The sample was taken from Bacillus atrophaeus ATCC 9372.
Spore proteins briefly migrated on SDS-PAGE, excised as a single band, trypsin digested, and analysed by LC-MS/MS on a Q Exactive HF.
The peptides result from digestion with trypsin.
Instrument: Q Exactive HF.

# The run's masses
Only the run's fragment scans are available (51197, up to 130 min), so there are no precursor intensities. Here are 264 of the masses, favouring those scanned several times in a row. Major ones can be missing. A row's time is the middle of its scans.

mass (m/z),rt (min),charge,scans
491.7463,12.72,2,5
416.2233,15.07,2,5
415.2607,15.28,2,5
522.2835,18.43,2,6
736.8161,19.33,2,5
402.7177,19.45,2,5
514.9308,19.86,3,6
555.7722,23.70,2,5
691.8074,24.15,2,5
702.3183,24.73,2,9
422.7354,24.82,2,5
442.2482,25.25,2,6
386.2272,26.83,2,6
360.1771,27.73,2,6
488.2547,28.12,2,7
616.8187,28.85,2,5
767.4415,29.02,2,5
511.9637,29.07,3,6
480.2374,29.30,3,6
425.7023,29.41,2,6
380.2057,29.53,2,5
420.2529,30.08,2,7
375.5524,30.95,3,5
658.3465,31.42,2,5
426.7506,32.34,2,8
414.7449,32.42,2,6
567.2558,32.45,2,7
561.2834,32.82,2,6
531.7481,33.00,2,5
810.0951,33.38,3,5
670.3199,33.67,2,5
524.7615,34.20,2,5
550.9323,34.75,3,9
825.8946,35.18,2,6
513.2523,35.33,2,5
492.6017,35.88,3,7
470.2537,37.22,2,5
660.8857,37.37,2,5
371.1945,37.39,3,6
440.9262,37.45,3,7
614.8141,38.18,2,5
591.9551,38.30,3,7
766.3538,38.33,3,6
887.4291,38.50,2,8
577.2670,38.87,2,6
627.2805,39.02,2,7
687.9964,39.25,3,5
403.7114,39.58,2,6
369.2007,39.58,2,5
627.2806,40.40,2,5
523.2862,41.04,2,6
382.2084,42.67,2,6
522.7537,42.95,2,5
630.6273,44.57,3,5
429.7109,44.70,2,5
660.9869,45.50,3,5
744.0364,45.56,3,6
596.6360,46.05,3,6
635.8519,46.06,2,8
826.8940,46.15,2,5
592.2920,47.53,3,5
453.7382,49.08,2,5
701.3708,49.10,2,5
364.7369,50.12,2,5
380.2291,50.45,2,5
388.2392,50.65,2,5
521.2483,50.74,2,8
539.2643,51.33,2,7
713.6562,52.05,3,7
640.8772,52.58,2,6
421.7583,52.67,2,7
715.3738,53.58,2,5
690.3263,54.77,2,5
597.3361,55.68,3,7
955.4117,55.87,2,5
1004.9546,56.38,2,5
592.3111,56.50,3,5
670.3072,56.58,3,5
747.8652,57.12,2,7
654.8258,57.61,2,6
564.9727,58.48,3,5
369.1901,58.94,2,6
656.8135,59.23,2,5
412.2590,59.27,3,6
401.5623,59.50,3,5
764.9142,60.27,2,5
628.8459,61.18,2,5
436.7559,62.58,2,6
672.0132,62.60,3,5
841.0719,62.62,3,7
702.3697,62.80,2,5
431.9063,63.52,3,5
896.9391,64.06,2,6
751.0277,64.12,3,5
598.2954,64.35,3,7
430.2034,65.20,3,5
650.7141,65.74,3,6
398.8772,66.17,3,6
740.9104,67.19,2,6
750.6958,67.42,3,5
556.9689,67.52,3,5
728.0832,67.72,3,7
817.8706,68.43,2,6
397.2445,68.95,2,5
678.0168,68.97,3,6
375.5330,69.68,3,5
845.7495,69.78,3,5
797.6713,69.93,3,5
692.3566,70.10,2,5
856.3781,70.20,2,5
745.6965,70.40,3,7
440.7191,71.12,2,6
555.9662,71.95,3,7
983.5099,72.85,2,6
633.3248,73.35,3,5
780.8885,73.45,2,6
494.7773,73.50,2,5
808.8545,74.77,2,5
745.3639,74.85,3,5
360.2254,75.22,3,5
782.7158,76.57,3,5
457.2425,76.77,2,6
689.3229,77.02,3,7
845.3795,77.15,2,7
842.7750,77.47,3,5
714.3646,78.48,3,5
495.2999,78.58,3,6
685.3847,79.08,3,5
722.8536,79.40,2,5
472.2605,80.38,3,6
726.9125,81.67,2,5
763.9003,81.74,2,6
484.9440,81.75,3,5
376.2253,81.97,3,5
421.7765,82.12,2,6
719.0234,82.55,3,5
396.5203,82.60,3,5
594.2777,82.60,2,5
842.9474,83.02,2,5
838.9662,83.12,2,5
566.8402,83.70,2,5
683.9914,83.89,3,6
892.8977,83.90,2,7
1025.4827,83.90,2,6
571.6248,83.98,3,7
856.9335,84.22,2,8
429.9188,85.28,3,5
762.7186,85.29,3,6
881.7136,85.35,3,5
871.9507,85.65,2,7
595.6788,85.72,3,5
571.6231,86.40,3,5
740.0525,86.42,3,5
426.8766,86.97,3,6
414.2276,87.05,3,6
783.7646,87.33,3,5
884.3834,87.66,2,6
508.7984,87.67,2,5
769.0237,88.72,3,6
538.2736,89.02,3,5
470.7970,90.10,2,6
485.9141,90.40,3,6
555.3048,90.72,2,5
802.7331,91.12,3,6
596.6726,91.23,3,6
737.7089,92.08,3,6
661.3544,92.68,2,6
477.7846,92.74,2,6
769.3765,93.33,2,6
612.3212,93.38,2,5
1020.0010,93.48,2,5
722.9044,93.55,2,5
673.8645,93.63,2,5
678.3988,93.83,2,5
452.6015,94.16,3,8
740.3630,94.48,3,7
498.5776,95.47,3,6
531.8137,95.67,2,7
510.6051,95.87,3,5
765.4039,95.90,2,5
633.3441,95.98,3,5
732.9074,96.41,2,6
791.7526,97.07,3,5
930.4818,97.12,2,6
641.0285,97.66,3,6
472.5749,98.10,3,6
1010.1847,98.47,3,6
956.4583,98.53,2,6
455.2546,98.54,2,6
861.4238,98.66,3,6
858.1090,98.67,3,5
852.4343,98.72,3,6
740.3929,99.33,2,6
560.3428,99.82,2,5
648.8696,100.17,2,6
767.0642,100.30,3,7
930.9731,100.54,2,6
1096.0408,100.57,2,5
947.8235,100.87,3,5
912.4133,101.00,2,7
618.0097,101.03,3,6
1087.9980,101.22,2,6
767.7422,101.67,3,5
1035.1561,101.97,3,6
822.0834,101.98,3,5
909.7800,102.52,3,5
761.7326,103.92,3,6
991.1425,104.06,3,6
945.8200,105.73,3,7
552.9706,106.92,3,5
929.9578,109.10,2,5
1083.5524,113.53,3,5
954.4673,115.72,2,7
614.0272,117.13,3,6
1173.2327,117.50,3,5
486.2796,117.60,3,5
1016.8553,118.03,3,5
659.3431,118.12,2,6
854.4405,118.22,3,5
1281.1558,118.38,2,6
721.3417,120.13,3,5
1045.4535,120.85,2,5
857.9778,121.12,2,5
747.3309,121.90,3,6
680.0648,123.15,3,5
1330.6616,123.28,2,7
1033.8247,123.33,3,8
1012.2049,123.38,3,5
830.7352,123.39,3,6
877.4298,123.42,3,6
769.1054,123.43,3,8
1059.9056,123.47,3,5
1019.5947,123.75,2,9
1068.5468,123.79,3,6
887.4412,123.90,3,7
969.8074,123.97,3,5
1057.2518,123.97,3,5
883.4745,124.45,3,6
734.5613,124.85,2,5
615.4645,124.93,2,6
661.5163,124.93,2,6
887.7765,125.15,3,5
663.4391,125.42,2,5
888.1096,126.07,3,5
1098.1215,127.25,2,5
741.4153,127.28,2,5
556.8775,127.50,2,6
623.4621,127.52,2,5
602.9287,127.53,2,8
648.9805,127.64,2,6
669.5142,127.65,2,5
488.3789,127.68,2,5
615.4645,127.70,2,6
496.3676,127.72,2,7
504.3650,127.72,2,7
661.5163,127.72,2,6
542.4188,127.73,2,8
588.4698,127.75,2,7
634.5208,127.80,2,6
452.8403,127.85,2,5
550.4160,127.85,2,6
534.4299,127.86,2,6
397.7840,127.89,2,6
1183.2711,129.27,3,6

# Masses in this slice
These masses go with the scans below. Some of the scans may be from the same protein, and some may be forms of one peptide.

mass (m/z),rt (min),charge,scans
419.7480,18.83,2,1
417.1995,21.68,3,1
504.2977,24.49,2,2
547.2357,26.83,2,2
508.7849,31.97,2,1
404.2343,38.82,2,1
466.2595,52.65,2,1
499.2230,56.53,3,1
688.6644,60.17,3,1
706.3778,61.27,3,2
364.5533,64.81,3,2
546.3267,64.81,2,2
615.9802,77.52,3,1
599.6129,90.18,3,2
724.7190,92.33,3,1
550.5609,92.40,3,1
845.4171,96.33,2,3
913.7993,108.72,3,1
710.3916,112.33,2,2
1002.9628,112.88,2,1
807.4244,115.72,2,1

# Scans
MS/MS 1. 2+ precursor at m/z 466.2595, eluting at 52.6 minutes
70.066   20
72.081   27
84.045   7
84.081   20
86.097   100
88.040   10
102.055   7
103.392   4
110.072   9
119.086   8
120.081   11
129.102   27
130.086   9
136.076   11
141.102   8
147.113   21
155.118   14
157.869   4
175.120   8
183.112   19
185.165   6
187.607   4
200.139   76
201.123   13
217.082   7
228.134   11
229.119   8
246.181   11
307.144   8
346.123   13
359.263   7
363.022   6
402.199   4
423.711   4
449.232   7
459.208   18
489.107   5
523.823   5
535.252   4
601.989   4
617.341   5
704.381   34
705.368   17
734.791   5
Peptide: NISEELVK - very high
Source protein: Probable cell division protein WhiA (whiA, A0ABM5M1K4)
Peak labels:
72.081	V immonium
84.045	E-H2O immonium
84.081	K-NH3 immonium
86.097	L/I immonium
102.055	E immonium
129.102	y_1-H2O
130.086	y_1-NH3
147.113	y_1
183.112	internal IS-H2O
200.139	a_2
201.123	internal IS
217.082	internal SE
228.134	b_2
246.181	y_2
346.123	internal SEE
359.263	y_3
459.208	internal ISEE
617.341	y_5
704.381	y_6

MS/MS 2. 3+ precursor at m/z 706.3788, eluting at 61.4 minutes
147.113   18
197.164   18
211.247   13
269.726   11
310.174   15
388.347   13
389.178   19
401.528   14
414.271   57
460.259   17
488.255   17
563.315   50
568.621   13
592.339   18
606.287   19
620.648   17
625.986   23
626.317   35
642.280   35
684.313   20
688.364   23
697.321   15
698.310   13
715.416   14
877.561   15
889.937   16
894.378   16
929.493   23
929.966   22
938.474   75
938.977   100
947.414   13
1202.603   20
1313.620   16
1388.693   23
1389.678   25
Peptide: KIPGSFVWSADHTKPGVYK - high
Source protein: UPF0637 protein BATR1942_05100 (BATR1942_05100, A0ABN3Z907)
Peak labels:
147.113	y_1
310.174	y_2
389.178	internal PGSF
563.315	y_5
889.937	y_16^2
929.966	y_17-NH3^2
938.474	y_17^2
938.977	y_17^2 M+1
1202.603	y_11
1388.693	y_12

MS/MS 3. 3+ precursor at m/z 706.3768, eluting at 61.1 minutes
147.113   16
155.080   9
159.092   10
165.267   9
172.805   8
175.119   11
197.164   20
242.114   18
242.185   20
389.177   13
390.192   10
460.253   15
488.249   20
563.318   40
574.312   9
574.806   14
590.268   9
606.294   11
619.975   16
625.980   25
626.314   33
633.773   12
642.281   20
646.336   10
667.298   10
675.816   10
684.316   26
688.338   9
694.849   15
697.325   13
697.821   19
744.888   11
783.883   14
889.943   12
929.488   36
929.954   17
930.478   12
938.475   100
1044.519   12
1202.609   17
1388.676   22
The same precursor as scan 2 and at about the same time. Recurring here: scan 2's y_1, y_5, y_11, y_12, y_16^2 and y_17^2.
Peptide: KIPGSFVWSADHTKPGVYK - high
Source protein: UPF0637 protein BATR1942_05100 (BATR1942_05100, A0ABN3Z907)
Peak labels:
147.113	y_1
159.092	W immonium
242.114	internal PGS
242.185	b_2
389.177	internal PGSF
488.249	internal PGSFV
563.318	y_5
625.980	y_17^3
626.314	y_17^3 M+1
694.849	y_12^2
889.943	y_16^2
929.954	y_17-NH3^2
938.475	y_17^2
1202.609	y_11
1388.676	y_12

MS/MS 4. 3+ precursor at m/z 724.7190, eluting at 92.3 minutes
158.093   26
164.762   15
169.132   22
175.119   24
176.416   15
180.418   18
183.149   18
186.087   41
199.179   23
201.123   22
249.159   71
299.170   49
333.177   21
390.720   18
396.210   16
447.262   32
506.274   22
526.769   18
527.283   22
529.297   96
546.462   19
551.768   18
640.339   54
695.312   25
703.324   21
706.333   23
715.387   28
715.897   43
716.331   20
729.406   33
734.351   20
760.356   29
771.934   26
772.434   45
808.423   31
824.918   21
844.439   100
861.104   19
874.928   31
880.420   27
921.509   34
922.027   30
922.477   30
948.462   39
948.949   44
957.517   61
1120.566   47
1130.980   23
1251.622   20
Peptide: ATKHEQILMYIDSLPVGEK - high
Source protein: Transcriptional regulator (BATR1942_12430, A0ABM5M010)
Peak labels:
333.177	y_3
396.210	b_7-NH3^2
526.769	b_9^2
529.297	y_5
729.406	y_7
808.423	b_7
844.439	y_8
921.509	b_8
957.517	y_9
1120.566	y_10
1251.622	y_11

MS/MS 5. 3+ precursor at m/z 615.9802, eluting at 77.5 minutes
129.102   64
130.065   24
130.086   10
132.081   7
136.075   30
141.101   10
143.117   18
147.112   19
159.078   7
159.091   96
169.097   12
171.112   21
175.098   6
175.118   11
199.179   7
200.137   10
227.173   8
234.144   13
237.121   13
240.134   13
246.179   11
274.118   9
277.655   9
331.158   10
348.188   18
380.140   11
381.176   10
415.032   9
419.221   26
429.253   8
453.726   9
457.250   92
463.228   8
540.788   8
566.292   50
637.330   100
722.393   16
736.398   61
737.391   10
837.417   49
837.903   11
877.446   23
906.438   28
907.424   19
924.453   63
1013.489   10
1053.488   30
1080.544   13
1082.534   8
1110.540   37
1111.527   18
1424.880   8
Peptide: RSVNPPADSWVAFANSK - very high
Source protein: UPF0637 protein BATR1942_05100 (BATR1942_05100, A0ABN3Z907)
Peak labels:
129.102	y_1-H2O
130.086	y_1-NH3
141.101	internal PA-CO
143.117	internal VA-CO
147.112	y_1
159.091	W immonium
169.097	internal PA
171.112	internal VA
234.144	y_2
274.118	internal SW
277.655	b_5^2
331.158	y_3-NH3
348.188	y_3
381.176	internal PPAD
419.221	y_4
429.253	a_4
453.726	b_9-H2O^2
457.250	b_4
566.292	y_5
637.330	y_6
722.393	b_7
736.398	y_7
837.417	b_8
906.438	b_9-H2O
907.424	b_9-NH3
924.453	b_9
1082.534	a_10
1110.540	b_10

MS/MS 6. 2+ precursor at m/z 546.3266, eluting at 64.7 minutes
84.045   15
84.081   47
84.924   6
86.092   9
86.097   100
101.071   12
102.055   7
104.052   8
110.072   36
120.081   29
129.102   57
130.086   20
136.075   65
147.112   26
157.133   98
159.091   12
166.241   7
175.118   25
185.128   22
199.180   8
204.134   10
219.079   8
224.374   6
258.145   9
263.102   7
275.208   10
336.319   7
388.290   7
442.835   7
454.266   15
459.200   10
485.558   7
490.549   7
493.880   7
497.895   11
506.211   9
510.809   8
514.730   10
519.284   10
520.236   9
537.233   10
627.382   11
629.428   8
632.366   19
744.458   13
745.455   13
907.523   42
Peptide: AIYDQLIKK - very high
Source protein: Transcriptional regulator (BATR1942_12430, A0ABM5M010)
Peak labels:
84.045	Q-NH3 immonium
84.081	K-NH3 immonium
86.097	L/I immonium
101.071	Q immonium
129.102	y_1-H2O
130.086	y_1-NH3
136.075	Y immonium
147.112	y_1
157.133	a_2
185.128	b_2
275.208	y_2
388.290	y_3
454.266	y_7^2
510.809	y_8^2
520.236	internal IYDQ
629.428	y_5
744.458	y_6
907.523	y_7

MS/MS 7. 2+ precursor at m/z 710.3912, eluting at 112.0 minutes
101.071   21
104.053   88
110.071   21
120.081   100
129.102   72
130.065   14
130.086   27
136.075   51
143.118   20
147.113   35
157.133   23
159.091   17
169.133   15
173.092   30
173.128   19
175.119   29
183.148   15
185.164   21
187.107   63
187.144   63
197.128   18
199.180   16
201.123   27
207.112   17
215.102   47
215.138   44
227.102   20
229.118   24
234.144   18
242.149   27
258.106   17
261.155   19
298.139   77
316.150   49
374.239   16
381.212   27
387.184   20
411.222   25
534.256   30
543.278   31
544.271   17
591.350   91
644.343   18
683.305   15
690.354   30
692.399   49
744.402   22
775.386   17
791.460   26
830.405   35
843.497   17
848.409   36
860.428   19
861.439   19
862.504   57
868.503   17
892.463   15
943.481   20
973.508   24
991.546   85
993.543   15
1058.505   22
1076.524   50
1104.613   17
Peptide: DVTIEAVTPLFSK - very high
Source protein: Molybdenum cofactor biosynthesis protein B (BATR1942_12465, A0ABM5LZU2)
Peak labels:
120.081	F immonium
129.102	y_1-H2O
130.086	y_1-NH3
147.113	y_1
187.107	a_2
215.102	b_2
234.144	y_2
298.139	b_3-H2O
316.150	b_3
381.212	y_3
411.222	b_4-H2O
591.350	y_5
692.399	y_6
791.460	y_7
862.504	y_8
991.546	y_9

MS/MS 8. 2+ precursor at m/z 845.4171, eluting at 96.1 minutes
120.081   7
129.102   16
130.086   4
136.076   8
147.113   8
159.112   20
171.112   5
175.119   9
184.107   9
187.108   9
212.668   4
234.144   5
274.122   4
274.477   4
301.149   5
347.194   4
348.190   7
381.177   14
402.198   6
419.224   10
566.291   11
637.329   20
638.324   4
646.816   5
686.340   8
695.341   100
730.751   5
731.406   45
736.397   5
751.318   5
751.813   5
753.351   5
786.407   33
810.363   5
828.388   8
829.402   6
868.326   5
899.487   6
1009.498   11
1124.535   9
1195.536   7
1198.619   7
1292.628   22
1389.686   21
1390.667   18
Compared with scan 5, the neutral mass is about 156.10 Da lighter. Shared peaks include that scan's y_1, y_2, y_3, y_4, y_6 and y_7. Shifted by that mass: scan 5's b_4 to 301.149 (b_3 here), b_7 to 566.291 (b_6 here).
Peptide: SVNPPADSWVAFANSK - very high
Source protein: UPF0637 protein BATR1942_05100 (BATR1942_05100, A0ABN3Z907)
Peak labels:
120.081	F immonium
129.102	y_1-H2O
130.086	y_1-NH3
147.113	y_1
159.112	a_2
171.112	internal VA
187.108	b_2
234.144	y_2
301.149	b_3
348.190	y_3
381.177	b_4-NH3
402.198	y_4-NH3
419.224	y_4
566.291	b_6
637.329	y_6
646.816	y_12^2
686.340	y_13-H2O^2
695.341	y_13^2
736.397	y_7
751.318	b_8-NH3
1124.535	b_11
1292.628	y_12
1389.686	y_13

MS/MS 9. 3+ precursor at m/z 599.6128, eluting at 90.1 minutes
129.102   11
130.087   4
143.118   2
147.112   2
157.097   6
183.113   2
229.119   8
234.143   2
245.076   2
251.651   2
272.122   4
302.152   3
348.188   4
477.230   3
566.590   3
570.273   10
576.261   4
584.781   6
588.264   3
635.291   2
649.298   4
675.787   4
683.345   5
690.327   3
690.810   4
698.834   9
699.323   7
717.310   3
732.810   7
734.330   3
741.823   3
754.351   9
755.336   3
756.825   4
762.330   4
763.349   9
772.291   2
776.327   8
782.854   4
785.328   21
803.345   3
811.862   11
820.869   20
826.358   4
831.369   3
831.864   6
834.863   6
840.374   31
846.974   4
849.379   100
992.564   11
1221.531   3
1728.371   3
Peptide: unknown

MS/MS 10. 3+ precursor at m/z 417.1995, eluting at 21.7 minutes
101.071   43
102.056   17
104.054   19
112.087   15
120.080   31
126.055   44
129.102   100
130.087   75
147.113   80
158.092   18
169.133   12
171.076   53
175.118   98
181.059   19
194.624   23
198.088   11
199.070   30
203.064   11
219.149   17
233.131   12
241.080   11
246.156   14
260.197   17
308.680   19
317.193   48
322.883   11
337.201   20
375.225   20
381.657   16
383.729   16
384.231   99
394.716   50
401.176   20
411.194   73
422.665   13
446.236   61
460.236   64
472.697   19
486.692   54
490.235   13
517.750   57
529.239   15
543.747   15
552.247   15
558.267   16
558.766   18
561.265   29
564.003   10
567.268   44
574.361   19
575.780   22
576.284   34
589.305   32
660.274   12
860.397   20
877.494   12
Peptide: QSDMDREQLK - very high
Source protein: UPF0637 protein BATR1942_05100 (BATR1942_05100, A0ABN3Z907)
Peak labels:
101.071	a_1
102.056	E immonium
104.054	M immonium
112.087	R-NH3 immonium
129.102	y_1-H2O
130.087	y_1-NH3
147.113	y_1
198.088	b_2-H2O
199.070	b_2-NH3
260.197	y_2
337.201	y_5^2
394.716	y_6^2
401.176	internal DRE
411.194	precursor-H2O^3
422.665	b_7-H2O^2
460.236	y_7^2
486.692	b_8-H2O^2
517.750	y_8^2
529.239	internal DREQ
552.247	b_9^2
561.265	y_9^2

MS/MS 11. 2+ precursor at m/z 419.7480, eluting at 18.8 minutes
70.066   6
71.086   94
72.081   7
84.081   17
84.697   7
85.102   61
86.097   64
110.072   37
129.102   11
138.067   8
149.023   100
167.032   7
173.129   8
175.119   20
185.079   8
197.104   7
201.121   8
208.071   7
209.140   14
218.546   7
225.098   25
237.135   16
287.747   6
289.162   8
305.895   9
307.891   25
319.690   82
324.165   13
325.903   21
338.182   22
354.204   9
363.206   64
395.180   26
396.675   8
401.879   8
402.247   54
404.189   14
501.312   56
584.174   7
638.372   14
Peptide: ISHVLNR - very high
Source protein: Probable septum site-determining protein MinC (minC, A0ABM5LZM9)
Peak labels:
72.081	V immonium
86.097	L/I immonium
110.072	H immonium
173.129	a_2
175.119	y_1
197.104	internal SH-CO
201.121	b_2
209.140	internal HV-CO
225.098	internal SH
237.135	internal HV
289.162	y_2
319.690	y_5^2
324.165	internal SHV
338.182	b_3
354.204	y_6-H2O^2
363.206	y_6^2
402.247	y_3
501.312	y_4
638.372	y_5

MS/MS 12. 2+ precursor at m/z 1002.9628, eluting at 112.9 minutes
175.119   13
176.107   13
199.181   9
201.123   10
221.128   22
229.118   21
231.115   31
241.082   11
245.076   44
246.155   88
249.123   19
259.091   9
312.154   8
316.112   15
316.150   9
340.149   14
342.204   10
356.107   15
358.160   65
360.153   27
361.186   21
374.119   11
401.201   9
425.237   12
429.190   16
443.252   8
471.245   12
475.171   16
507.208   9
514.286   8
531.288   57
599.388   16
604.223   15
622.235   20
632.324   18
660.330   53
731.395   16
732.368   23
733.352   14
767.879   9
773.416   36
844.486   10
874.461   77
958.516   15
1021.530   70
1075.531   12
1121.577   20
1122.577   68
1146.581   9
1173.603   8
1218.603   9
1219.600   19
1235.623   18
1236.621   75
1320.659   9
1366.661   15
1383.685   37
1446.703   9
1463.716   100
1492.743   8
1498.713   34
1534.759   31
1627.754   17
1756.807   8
Peptide: FTEEDFNTFTIEGLDAR - very high
Source protein: UPF0637 protein BATR1942_05100 (BATR1942_05100, A0ABN3Z907)
Peak labels:
175.119	y_1
221.128	a_2
231.115	b_2-H2O
241.082	internal EE-H2O
245.076	internal ED
246.155	y_2
249.123	b_2
259.091	internal EE
356.107	internal EED-H2O
360.153	b_3-H2O
361.186	y_3
374.119	internal EED
401.201	internal TIEG
507.208	b_4
531.288	y_5
604.223	b_5-H2O
622.235	b_5
660.330	y_6
773.416	y_7
874.461	y_8
1021.530	y_9
1122.577	y_10
1218.603	y_11-H2O
1219.600	y_11-NH3
1236.621	y_11
1366.661	y_12-NH3
1383.685	y_12
1498.713	y_13
1627.754	y_14
1756.807	y_15
Apparently also in the isolation window: VELNNPTPYFTQLTAFYTYM[Oxidation]PINKK, 3+, precursor 1003.84. Ions: b_2 229.118, b_3 342.204, y_5 599.388, y_9 1173.603, y_10 1320.659, y_12 1492.743

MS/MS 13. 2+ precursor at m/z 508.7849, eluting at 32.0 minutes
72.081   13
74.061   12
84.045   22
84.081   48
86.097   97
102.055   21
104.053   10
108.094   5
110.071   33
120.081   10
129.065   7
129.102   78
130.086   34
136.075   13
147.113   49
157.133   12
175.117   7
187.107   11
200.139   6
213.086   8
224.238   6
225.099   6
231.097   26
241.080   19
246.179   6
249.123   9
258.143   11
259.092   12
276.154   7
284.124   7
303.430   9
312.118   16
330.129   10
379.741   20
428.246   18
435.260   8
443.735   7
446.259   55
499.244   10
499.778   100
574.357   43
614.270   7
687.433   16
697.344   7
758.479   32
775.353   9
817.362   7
Peptide: EEALKGLEK - very high
Source protein: Ribosome-binding factor A (rbfA, A0ABM5LWF5)
Peak labels:
84.045	E-H2O immonium
84.081	K-NH3 immonium
86.097	L/I immonium
102.055	a_1
129.102	y_1-H2O
130.086	y_1-NH3
147.113	y_1
231.097	a_2
241.080	b_2-H2O
258.143	y_2-H2O
259.092	b_2
276.154	y_2
312.118	b_3-H2O
330.129	b_3
379.741	y_7^2
428.246	y_4-H2O
435.260	y_8-H2O^2
446.259	y_4
499.778	precursor-H2O^2
574.357	y_5
687.433	y_6
758.479	y_7

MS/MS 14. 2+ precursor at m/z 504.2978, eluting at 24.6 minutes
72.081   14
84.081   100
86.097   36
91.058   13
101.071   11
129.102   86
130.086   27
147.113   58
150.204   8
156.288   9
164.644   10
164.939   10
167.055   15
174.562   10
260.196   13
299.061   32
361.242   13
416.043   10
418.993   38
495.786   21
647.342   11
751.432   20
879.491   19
Peptide: KQQYVTIK - very high
Source protein: Probable septum site-determining protein MinC (minC, A0ABM5LZM9)
Peak labels:
72.081	V immonium
84.081	K-NH3 immonium
86.097	L/I immonium
101.071	Q immonium
129.102	y_1-H2O
130.086	y_1-NH3
147.113	y_1
260.196	y_2
361.242	y_3
495.786	precursor-NH3^2
647.342	b_5
751.432	y_6
879.491	y_7

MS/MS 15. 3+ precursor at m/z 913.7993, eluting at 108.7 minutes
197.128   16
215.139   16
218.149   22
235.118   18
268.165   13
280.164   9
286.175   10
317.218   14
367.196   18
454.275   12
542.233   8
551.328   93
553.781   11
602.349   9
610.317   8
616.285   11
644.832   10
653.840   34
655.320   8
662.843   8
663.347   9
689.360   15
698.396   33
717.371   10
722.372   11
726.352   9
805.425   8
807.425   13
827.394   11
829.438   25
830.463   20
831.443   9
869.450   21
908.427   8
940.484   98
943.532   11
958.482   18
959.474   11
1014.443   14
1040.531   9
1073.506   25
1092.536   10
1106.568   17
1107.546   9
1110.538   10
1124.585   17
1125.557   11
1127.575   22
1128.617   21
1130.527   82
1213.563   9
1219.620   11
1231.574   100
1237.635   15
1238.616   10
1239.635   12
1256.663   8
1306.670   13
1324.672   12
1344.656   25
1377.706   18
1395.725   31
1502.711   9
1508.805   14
Peptide: LTALGEHFAPSLSALTGDEMFPHVAK - very high
Source protein: UPF0637 protein BATR1942_05100 (BATR1942_05100, A0ABN3Z907)
Peak labels:
197.128	b_2-H2O
215.139	b_2
218.149	y_2
235.118	internal PH
268.165	b_3-H2O
286.175	b_3
317.218	y_3
454.275	y_4
551.328	y_5
553.781	b_11-H2O^2
610.317	b_12-H2O^2
616.285	y_11^2
653.840	b_13-H2O^2
662.843	b_13^2
663.347	b_13^2 M+1
689.360	b_14-H2O^2
698.396	y_6
722.372	b_7
805.425	b_16^2
829.438	y_7
869.450	b_8
940.484	b_9
958.482	y_8
1073.506	y_9
1106.568	b_11-H2O
1124.585	b_11
1130.527	y_10
1213.563	y_11-H2O
1231.574	y_11
1306.670	b_13-H2O
1324.672	b_13
1344.656	y_12
1377.706	b_14-H2O
1395.725	b_14
1502.711	y_14
1508.805	b_15

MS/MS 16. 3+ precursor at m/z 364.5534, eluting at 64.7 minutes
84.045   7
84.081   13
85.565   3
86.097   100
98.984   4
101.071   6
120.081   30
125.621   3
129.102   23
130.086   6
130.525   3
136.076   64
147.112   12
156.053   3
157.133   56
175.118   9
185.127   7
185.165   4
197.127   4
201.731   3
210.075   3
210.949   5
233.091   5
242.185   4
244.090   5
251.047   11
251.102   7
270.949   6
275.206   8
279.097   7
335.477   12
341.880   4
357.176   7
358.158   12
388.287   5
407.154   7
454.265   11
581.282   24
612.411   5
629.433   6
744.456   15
The same neutral mass as scan 6, in a different charge state and at about the same time. The peaks in common include scan 6's b_2, y_1, y_2, y_3, y_5, y_6 and y_7^2.
Peptide: AIYDQLIKK - very high
Source protein: Transcriptional regulator (BATR1942_12430, A0ABM5M010)
Peak labels:
84.045	Q-NH3 immonium
84.081	K-NH3 immonium
86.097	L/I immonium
101.071	Q immonium
129.102	y_1-H2O
130.086	y_1-NH3
136.076	Y immonium
147.112	y_1
157.133	a_2
185.127	b_2
242.185	internal IK
244.090	internal DQ
251.102	internal YD-CO
275.206	y_2
279.097	internal YD
357.176	internal DQL
388.287	y_3
407.154	internal YDQ
454.265	y_7^2
612.411	y_5-NH3
629.433	y_5
744.456	y_6

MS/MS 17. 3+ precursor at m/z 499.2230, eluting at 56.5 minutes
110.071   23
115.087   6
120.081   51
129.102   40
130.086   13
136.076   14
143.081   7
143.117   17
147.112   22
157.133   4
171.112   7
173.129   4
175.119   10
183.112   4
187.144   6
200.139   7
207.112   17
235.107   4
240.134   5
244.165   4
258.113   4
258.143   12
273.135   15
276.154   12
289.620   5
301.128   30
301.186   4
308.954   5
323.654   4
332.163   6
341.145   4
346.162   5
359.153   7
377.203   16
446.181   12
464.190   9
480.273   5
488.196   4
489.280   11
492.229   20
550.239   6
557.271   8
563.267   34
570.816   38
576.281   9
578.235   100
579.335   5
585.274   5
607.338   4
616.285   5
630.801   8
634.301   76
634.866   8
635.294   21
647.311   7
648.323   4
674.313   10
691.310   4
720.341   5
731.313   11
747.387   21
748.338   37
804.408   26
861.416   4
Peptide: EIMNQETSAGMER - very low
Source protein: DUF4149 domain-containing protein (BATR1942_07745, A0ABM5LX78), if the peptide is right
Peak labels:
175.119	y_1
492.229	y_4
563.267	y_5
616.285	b_5
Apparently also in the isolation window: HYYNIGIAADTEK, 3+, precursor 498.91. Ions: y_1 147.112, y_2 276.154, b_2 301.128, y_3 377.203, b_3 464.190, b_4 578.235, y_6 634.301, y_7 747.387, b_6 748.338, y_8 804.408

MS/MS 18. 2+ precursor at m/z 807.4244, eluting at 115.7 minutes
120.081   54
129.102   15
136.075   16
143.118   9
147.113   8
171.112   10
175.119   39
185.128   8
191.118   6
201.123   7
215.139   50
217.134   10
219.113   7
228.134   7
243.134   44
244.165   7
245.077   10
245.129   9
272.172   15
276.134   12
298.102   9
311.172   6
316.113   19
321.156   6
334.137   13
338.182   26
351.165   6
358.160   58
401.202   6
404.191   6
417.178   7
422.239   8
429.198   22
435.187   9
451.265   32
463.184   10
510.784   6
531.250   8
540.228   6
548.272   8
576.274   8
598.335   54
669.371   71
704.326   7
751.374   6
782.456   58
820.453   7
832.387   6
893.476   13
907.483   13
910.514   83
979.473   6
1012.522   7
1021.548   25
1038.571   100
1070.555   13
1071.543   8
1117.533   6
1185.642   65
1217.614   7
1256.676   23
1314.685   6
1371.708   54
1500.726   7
Peptide: IEDAFQQLAFLYR - high
Source protein: UPF0637 protein BATR1942_05100 (BATR1942_05100, A0ABN3Z907)
Peak labels:
120.081	F immonium
136.075	Y immonium
175.119	y_1
185.128	internal LA
191.118	internal AF-CO
215.139	a_2
219.113	internal AF
243.134	b_2
245.077	internal ED
276.134	internal FQ
298.102	internal EDA-H2O
316.113	internal EDA
321.156	y_2-NH3
334.137	internal DAF
338.182	y_2
358.160	b_3
401.202	a_4
404.191	internal FQQ
429.198	b_4
451.265	y_3
463.184	internal EDAF
598.335	y_4
669.371	y_5
704.326	b_6
782.456	y_6
832.387	b_7
910.514	y_7
1021.548	y_8-NH3
1038.571	y_8
1185.642	y_9
1256.676	y_10
1371.708	y_11

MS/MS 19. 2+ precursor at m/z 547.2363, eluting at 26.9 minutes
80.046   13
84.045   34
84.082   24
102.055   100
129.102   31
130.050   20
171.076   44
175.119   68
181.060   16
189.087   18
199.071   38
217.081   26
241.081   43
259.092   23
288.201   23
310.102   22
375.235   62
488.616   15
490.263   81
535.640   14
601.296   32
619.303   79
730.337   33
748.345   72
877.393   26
Peptide: ESEEEDSLR - very high
Source protein: Multidrug resistance protein (BATR1942_06220, A0ABM5LWE1)
Peak labels:
84.045	E-H2O immonium
102.055	a_1
175.119	y_1
189.087	a_2
199.071	b_2-H2O
217.081	b_2
241.081	internal EE-H2O
259.092	internal EE
288.201	y_2
375.235	y_3
490.263	y_4
601.296	y_5-H2O
619.303	y_5
730.337	y_6-H2O
748.345	y_6
877.393	y_7

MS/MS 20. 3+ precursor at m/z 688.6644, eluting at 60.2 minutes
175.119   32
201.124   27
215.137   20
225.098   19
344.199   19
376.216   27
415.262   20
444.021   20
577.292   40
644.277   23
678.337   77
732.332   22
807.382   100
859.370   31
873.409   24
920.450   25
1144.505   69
Peptide: GDDEKVSAGLGDIETSNTAGK - high
Source protein: Multidrug resistance protein (BATR1942_06220, A0ABM5LWE1)
Peak labels:
376.216	y_4
577.292	y_6
644.277	b_6
678.337	y_7
807.382	y_8
859.370	b_9
920.450	y_9
1144.505	b_12

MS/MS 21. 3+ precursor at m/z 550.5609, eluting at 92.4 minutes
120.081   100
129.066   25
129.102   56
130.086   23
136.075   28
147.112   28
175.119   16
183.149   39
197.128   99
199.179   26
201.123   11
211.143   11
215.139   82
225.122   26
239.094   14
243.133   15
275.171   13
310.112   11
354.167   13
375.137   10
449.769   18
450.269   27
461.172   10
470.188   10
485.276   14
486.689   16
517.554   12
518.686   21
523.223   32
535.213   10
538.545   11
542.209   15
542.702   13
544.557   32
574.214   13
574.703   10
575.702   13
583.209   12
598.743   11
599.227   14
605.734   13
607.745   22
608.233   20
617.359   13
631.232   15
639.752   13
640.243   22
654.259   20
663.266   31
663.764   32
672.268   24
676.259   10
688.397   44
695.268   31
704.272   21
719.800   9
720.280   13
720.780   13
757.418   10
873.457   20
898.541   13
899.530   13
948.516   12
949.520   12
Peptide: no reliable match

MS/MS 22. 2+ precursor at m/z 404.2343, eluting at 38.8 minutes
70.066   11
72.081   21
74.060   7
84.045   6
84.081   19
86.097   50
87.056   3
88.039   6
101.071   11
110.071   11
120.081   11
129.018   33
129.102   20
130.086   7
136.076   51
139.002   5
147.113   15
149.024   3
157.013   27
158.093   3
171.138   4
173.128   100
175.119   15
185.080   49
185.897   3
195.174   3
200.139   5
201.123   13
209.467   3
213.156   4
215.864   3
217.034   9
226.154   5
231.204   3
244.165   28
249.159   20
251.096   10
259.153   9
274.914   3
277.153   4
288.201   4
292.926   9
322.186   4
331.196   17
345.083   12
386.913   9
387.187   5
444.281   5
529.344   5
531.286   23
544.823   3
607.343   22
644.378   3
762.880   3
Peptide: TVYLSPK - very high
Source protein: Transcriptional regulator (BATR1942_12430, A0ABM5M010)
Peak labels:
70.066	P immonium
72.081	V immonium
74.060	a_1
84.081	K-NH3 immonium
86.097	L/I immonium
129.102	y_1-H2O
130.086	y_1-NH3
136.076	Y immonium
147.113	y_1
173.128	a_2
201.123	b_2
226.154	y_2-H2O
244.165	y_2
249.159	internal YL-CO
277.153	internal YL
331.196	y_3
444.281	y_4
607.343	y_5

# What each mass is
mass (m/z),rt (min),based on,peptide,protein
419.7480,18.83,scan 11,ISHVLNR,minC
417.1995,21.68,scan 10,QSDMDREQLK,UPF0637 protein BATR1942_05100 (A0ABN3Z907)
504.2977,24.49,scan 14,KQQYVTIK,minC
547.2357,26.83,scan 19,ESEEEDSLR,Multidrug resistance protein (A0ABM5LWE1)
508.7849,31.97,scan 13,EEALKGLEK,rbfA
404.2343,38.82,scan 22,TVYLSPK,Transcriptional regulator (A0ABM5M010)
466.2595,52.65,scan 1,NISEELVK,whiA
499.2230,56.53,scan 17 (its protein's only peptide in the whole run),EIMNQETSAGMER (only a guess),"DUF4149 domain-containing protein (A0ABM5LX78), if the peptide is right (rests on one peptide)"
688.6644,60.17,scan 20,GDDEKVSAGLGDIETSNTAGK,Multidrug resistance protein (A0ABM5LWE1)
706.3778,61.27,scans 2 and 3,KIPGSFVWSADHTKPGVYK,UPF0637 protein BATR1942_05100 (A0ABN3Z907)
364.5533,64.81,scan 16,AIYDQLIKK,Transcriptional regulator (A0ABM5M010)
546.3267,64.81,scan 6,AIYDQLIKK,Transcriptional regulator (A0ABM5M010)
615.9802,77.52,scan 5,RSVNPPADSWVAFANSK,UPF0637 protein BATR1942_05100 (A0ABN3Z907)
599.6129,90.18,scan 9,unknown,-
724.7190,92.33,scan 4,ATKHEQILMYIDSLPVGEK,Transcriptional regulator (A0ABM5M010)
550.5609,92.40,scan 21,unknown,-
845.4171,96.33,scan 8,SVNPPADSWVAFANSK,UPF0637 protein BATR1942_05100 (A0ABN3Z907)
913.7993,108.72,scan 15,LTALGEHFAPSLSALTGDEMFPHVAK,UPF0637 protein BATR1942_05100 (A0ABN3Z907)
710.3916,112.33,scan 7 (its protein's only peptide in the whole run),DVTIEAVTPLFSK,Molybdenum cofactor biosynthesis protein B (A0ABM5LZU2) (rests on one peptide)
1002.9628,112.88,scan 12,FTEEDFNTFTIEGLDAR,UPF0637 protein BATR1942_05100 (A0ABN3Z907)
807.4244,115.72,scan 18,IEDAFQQLAFLYR,UPF0637 protein BATR1942_05100 (A0ABN3Z907)

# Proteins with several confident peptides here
- Scans 2, 3, 5, 8, 10, 12, 15 and 18: 7 peptides of UPF0637 protein BATR1942_05100 (BATR1942_05100, A0ABN3Z907). These scans cover residues 6-22, 34-59, 63-79, 127-155 and 192-204 of its 212 residues.
- Scans 4, 6, 16 and 22: 3 peptides of Transcriptional regulator (BATR1942_12430, A0ABM5M010). These scans cover residues 2-20, 178-186 and 201-207 of its 439 residues.
- Scans 11 and 14: 2 peptides of Probable septum site-determining protein MinC (minC, A0ABM5LZM9). These scans cover residues 5-12 and 176-182 of its 226 residues.
- Scans 19 and 20: 2 peptides of Multidrug resistance protein (BATR1942_06220, A0ABM5LWE1). These scans cover residues 132-152 and 399-407 of its 409 residues.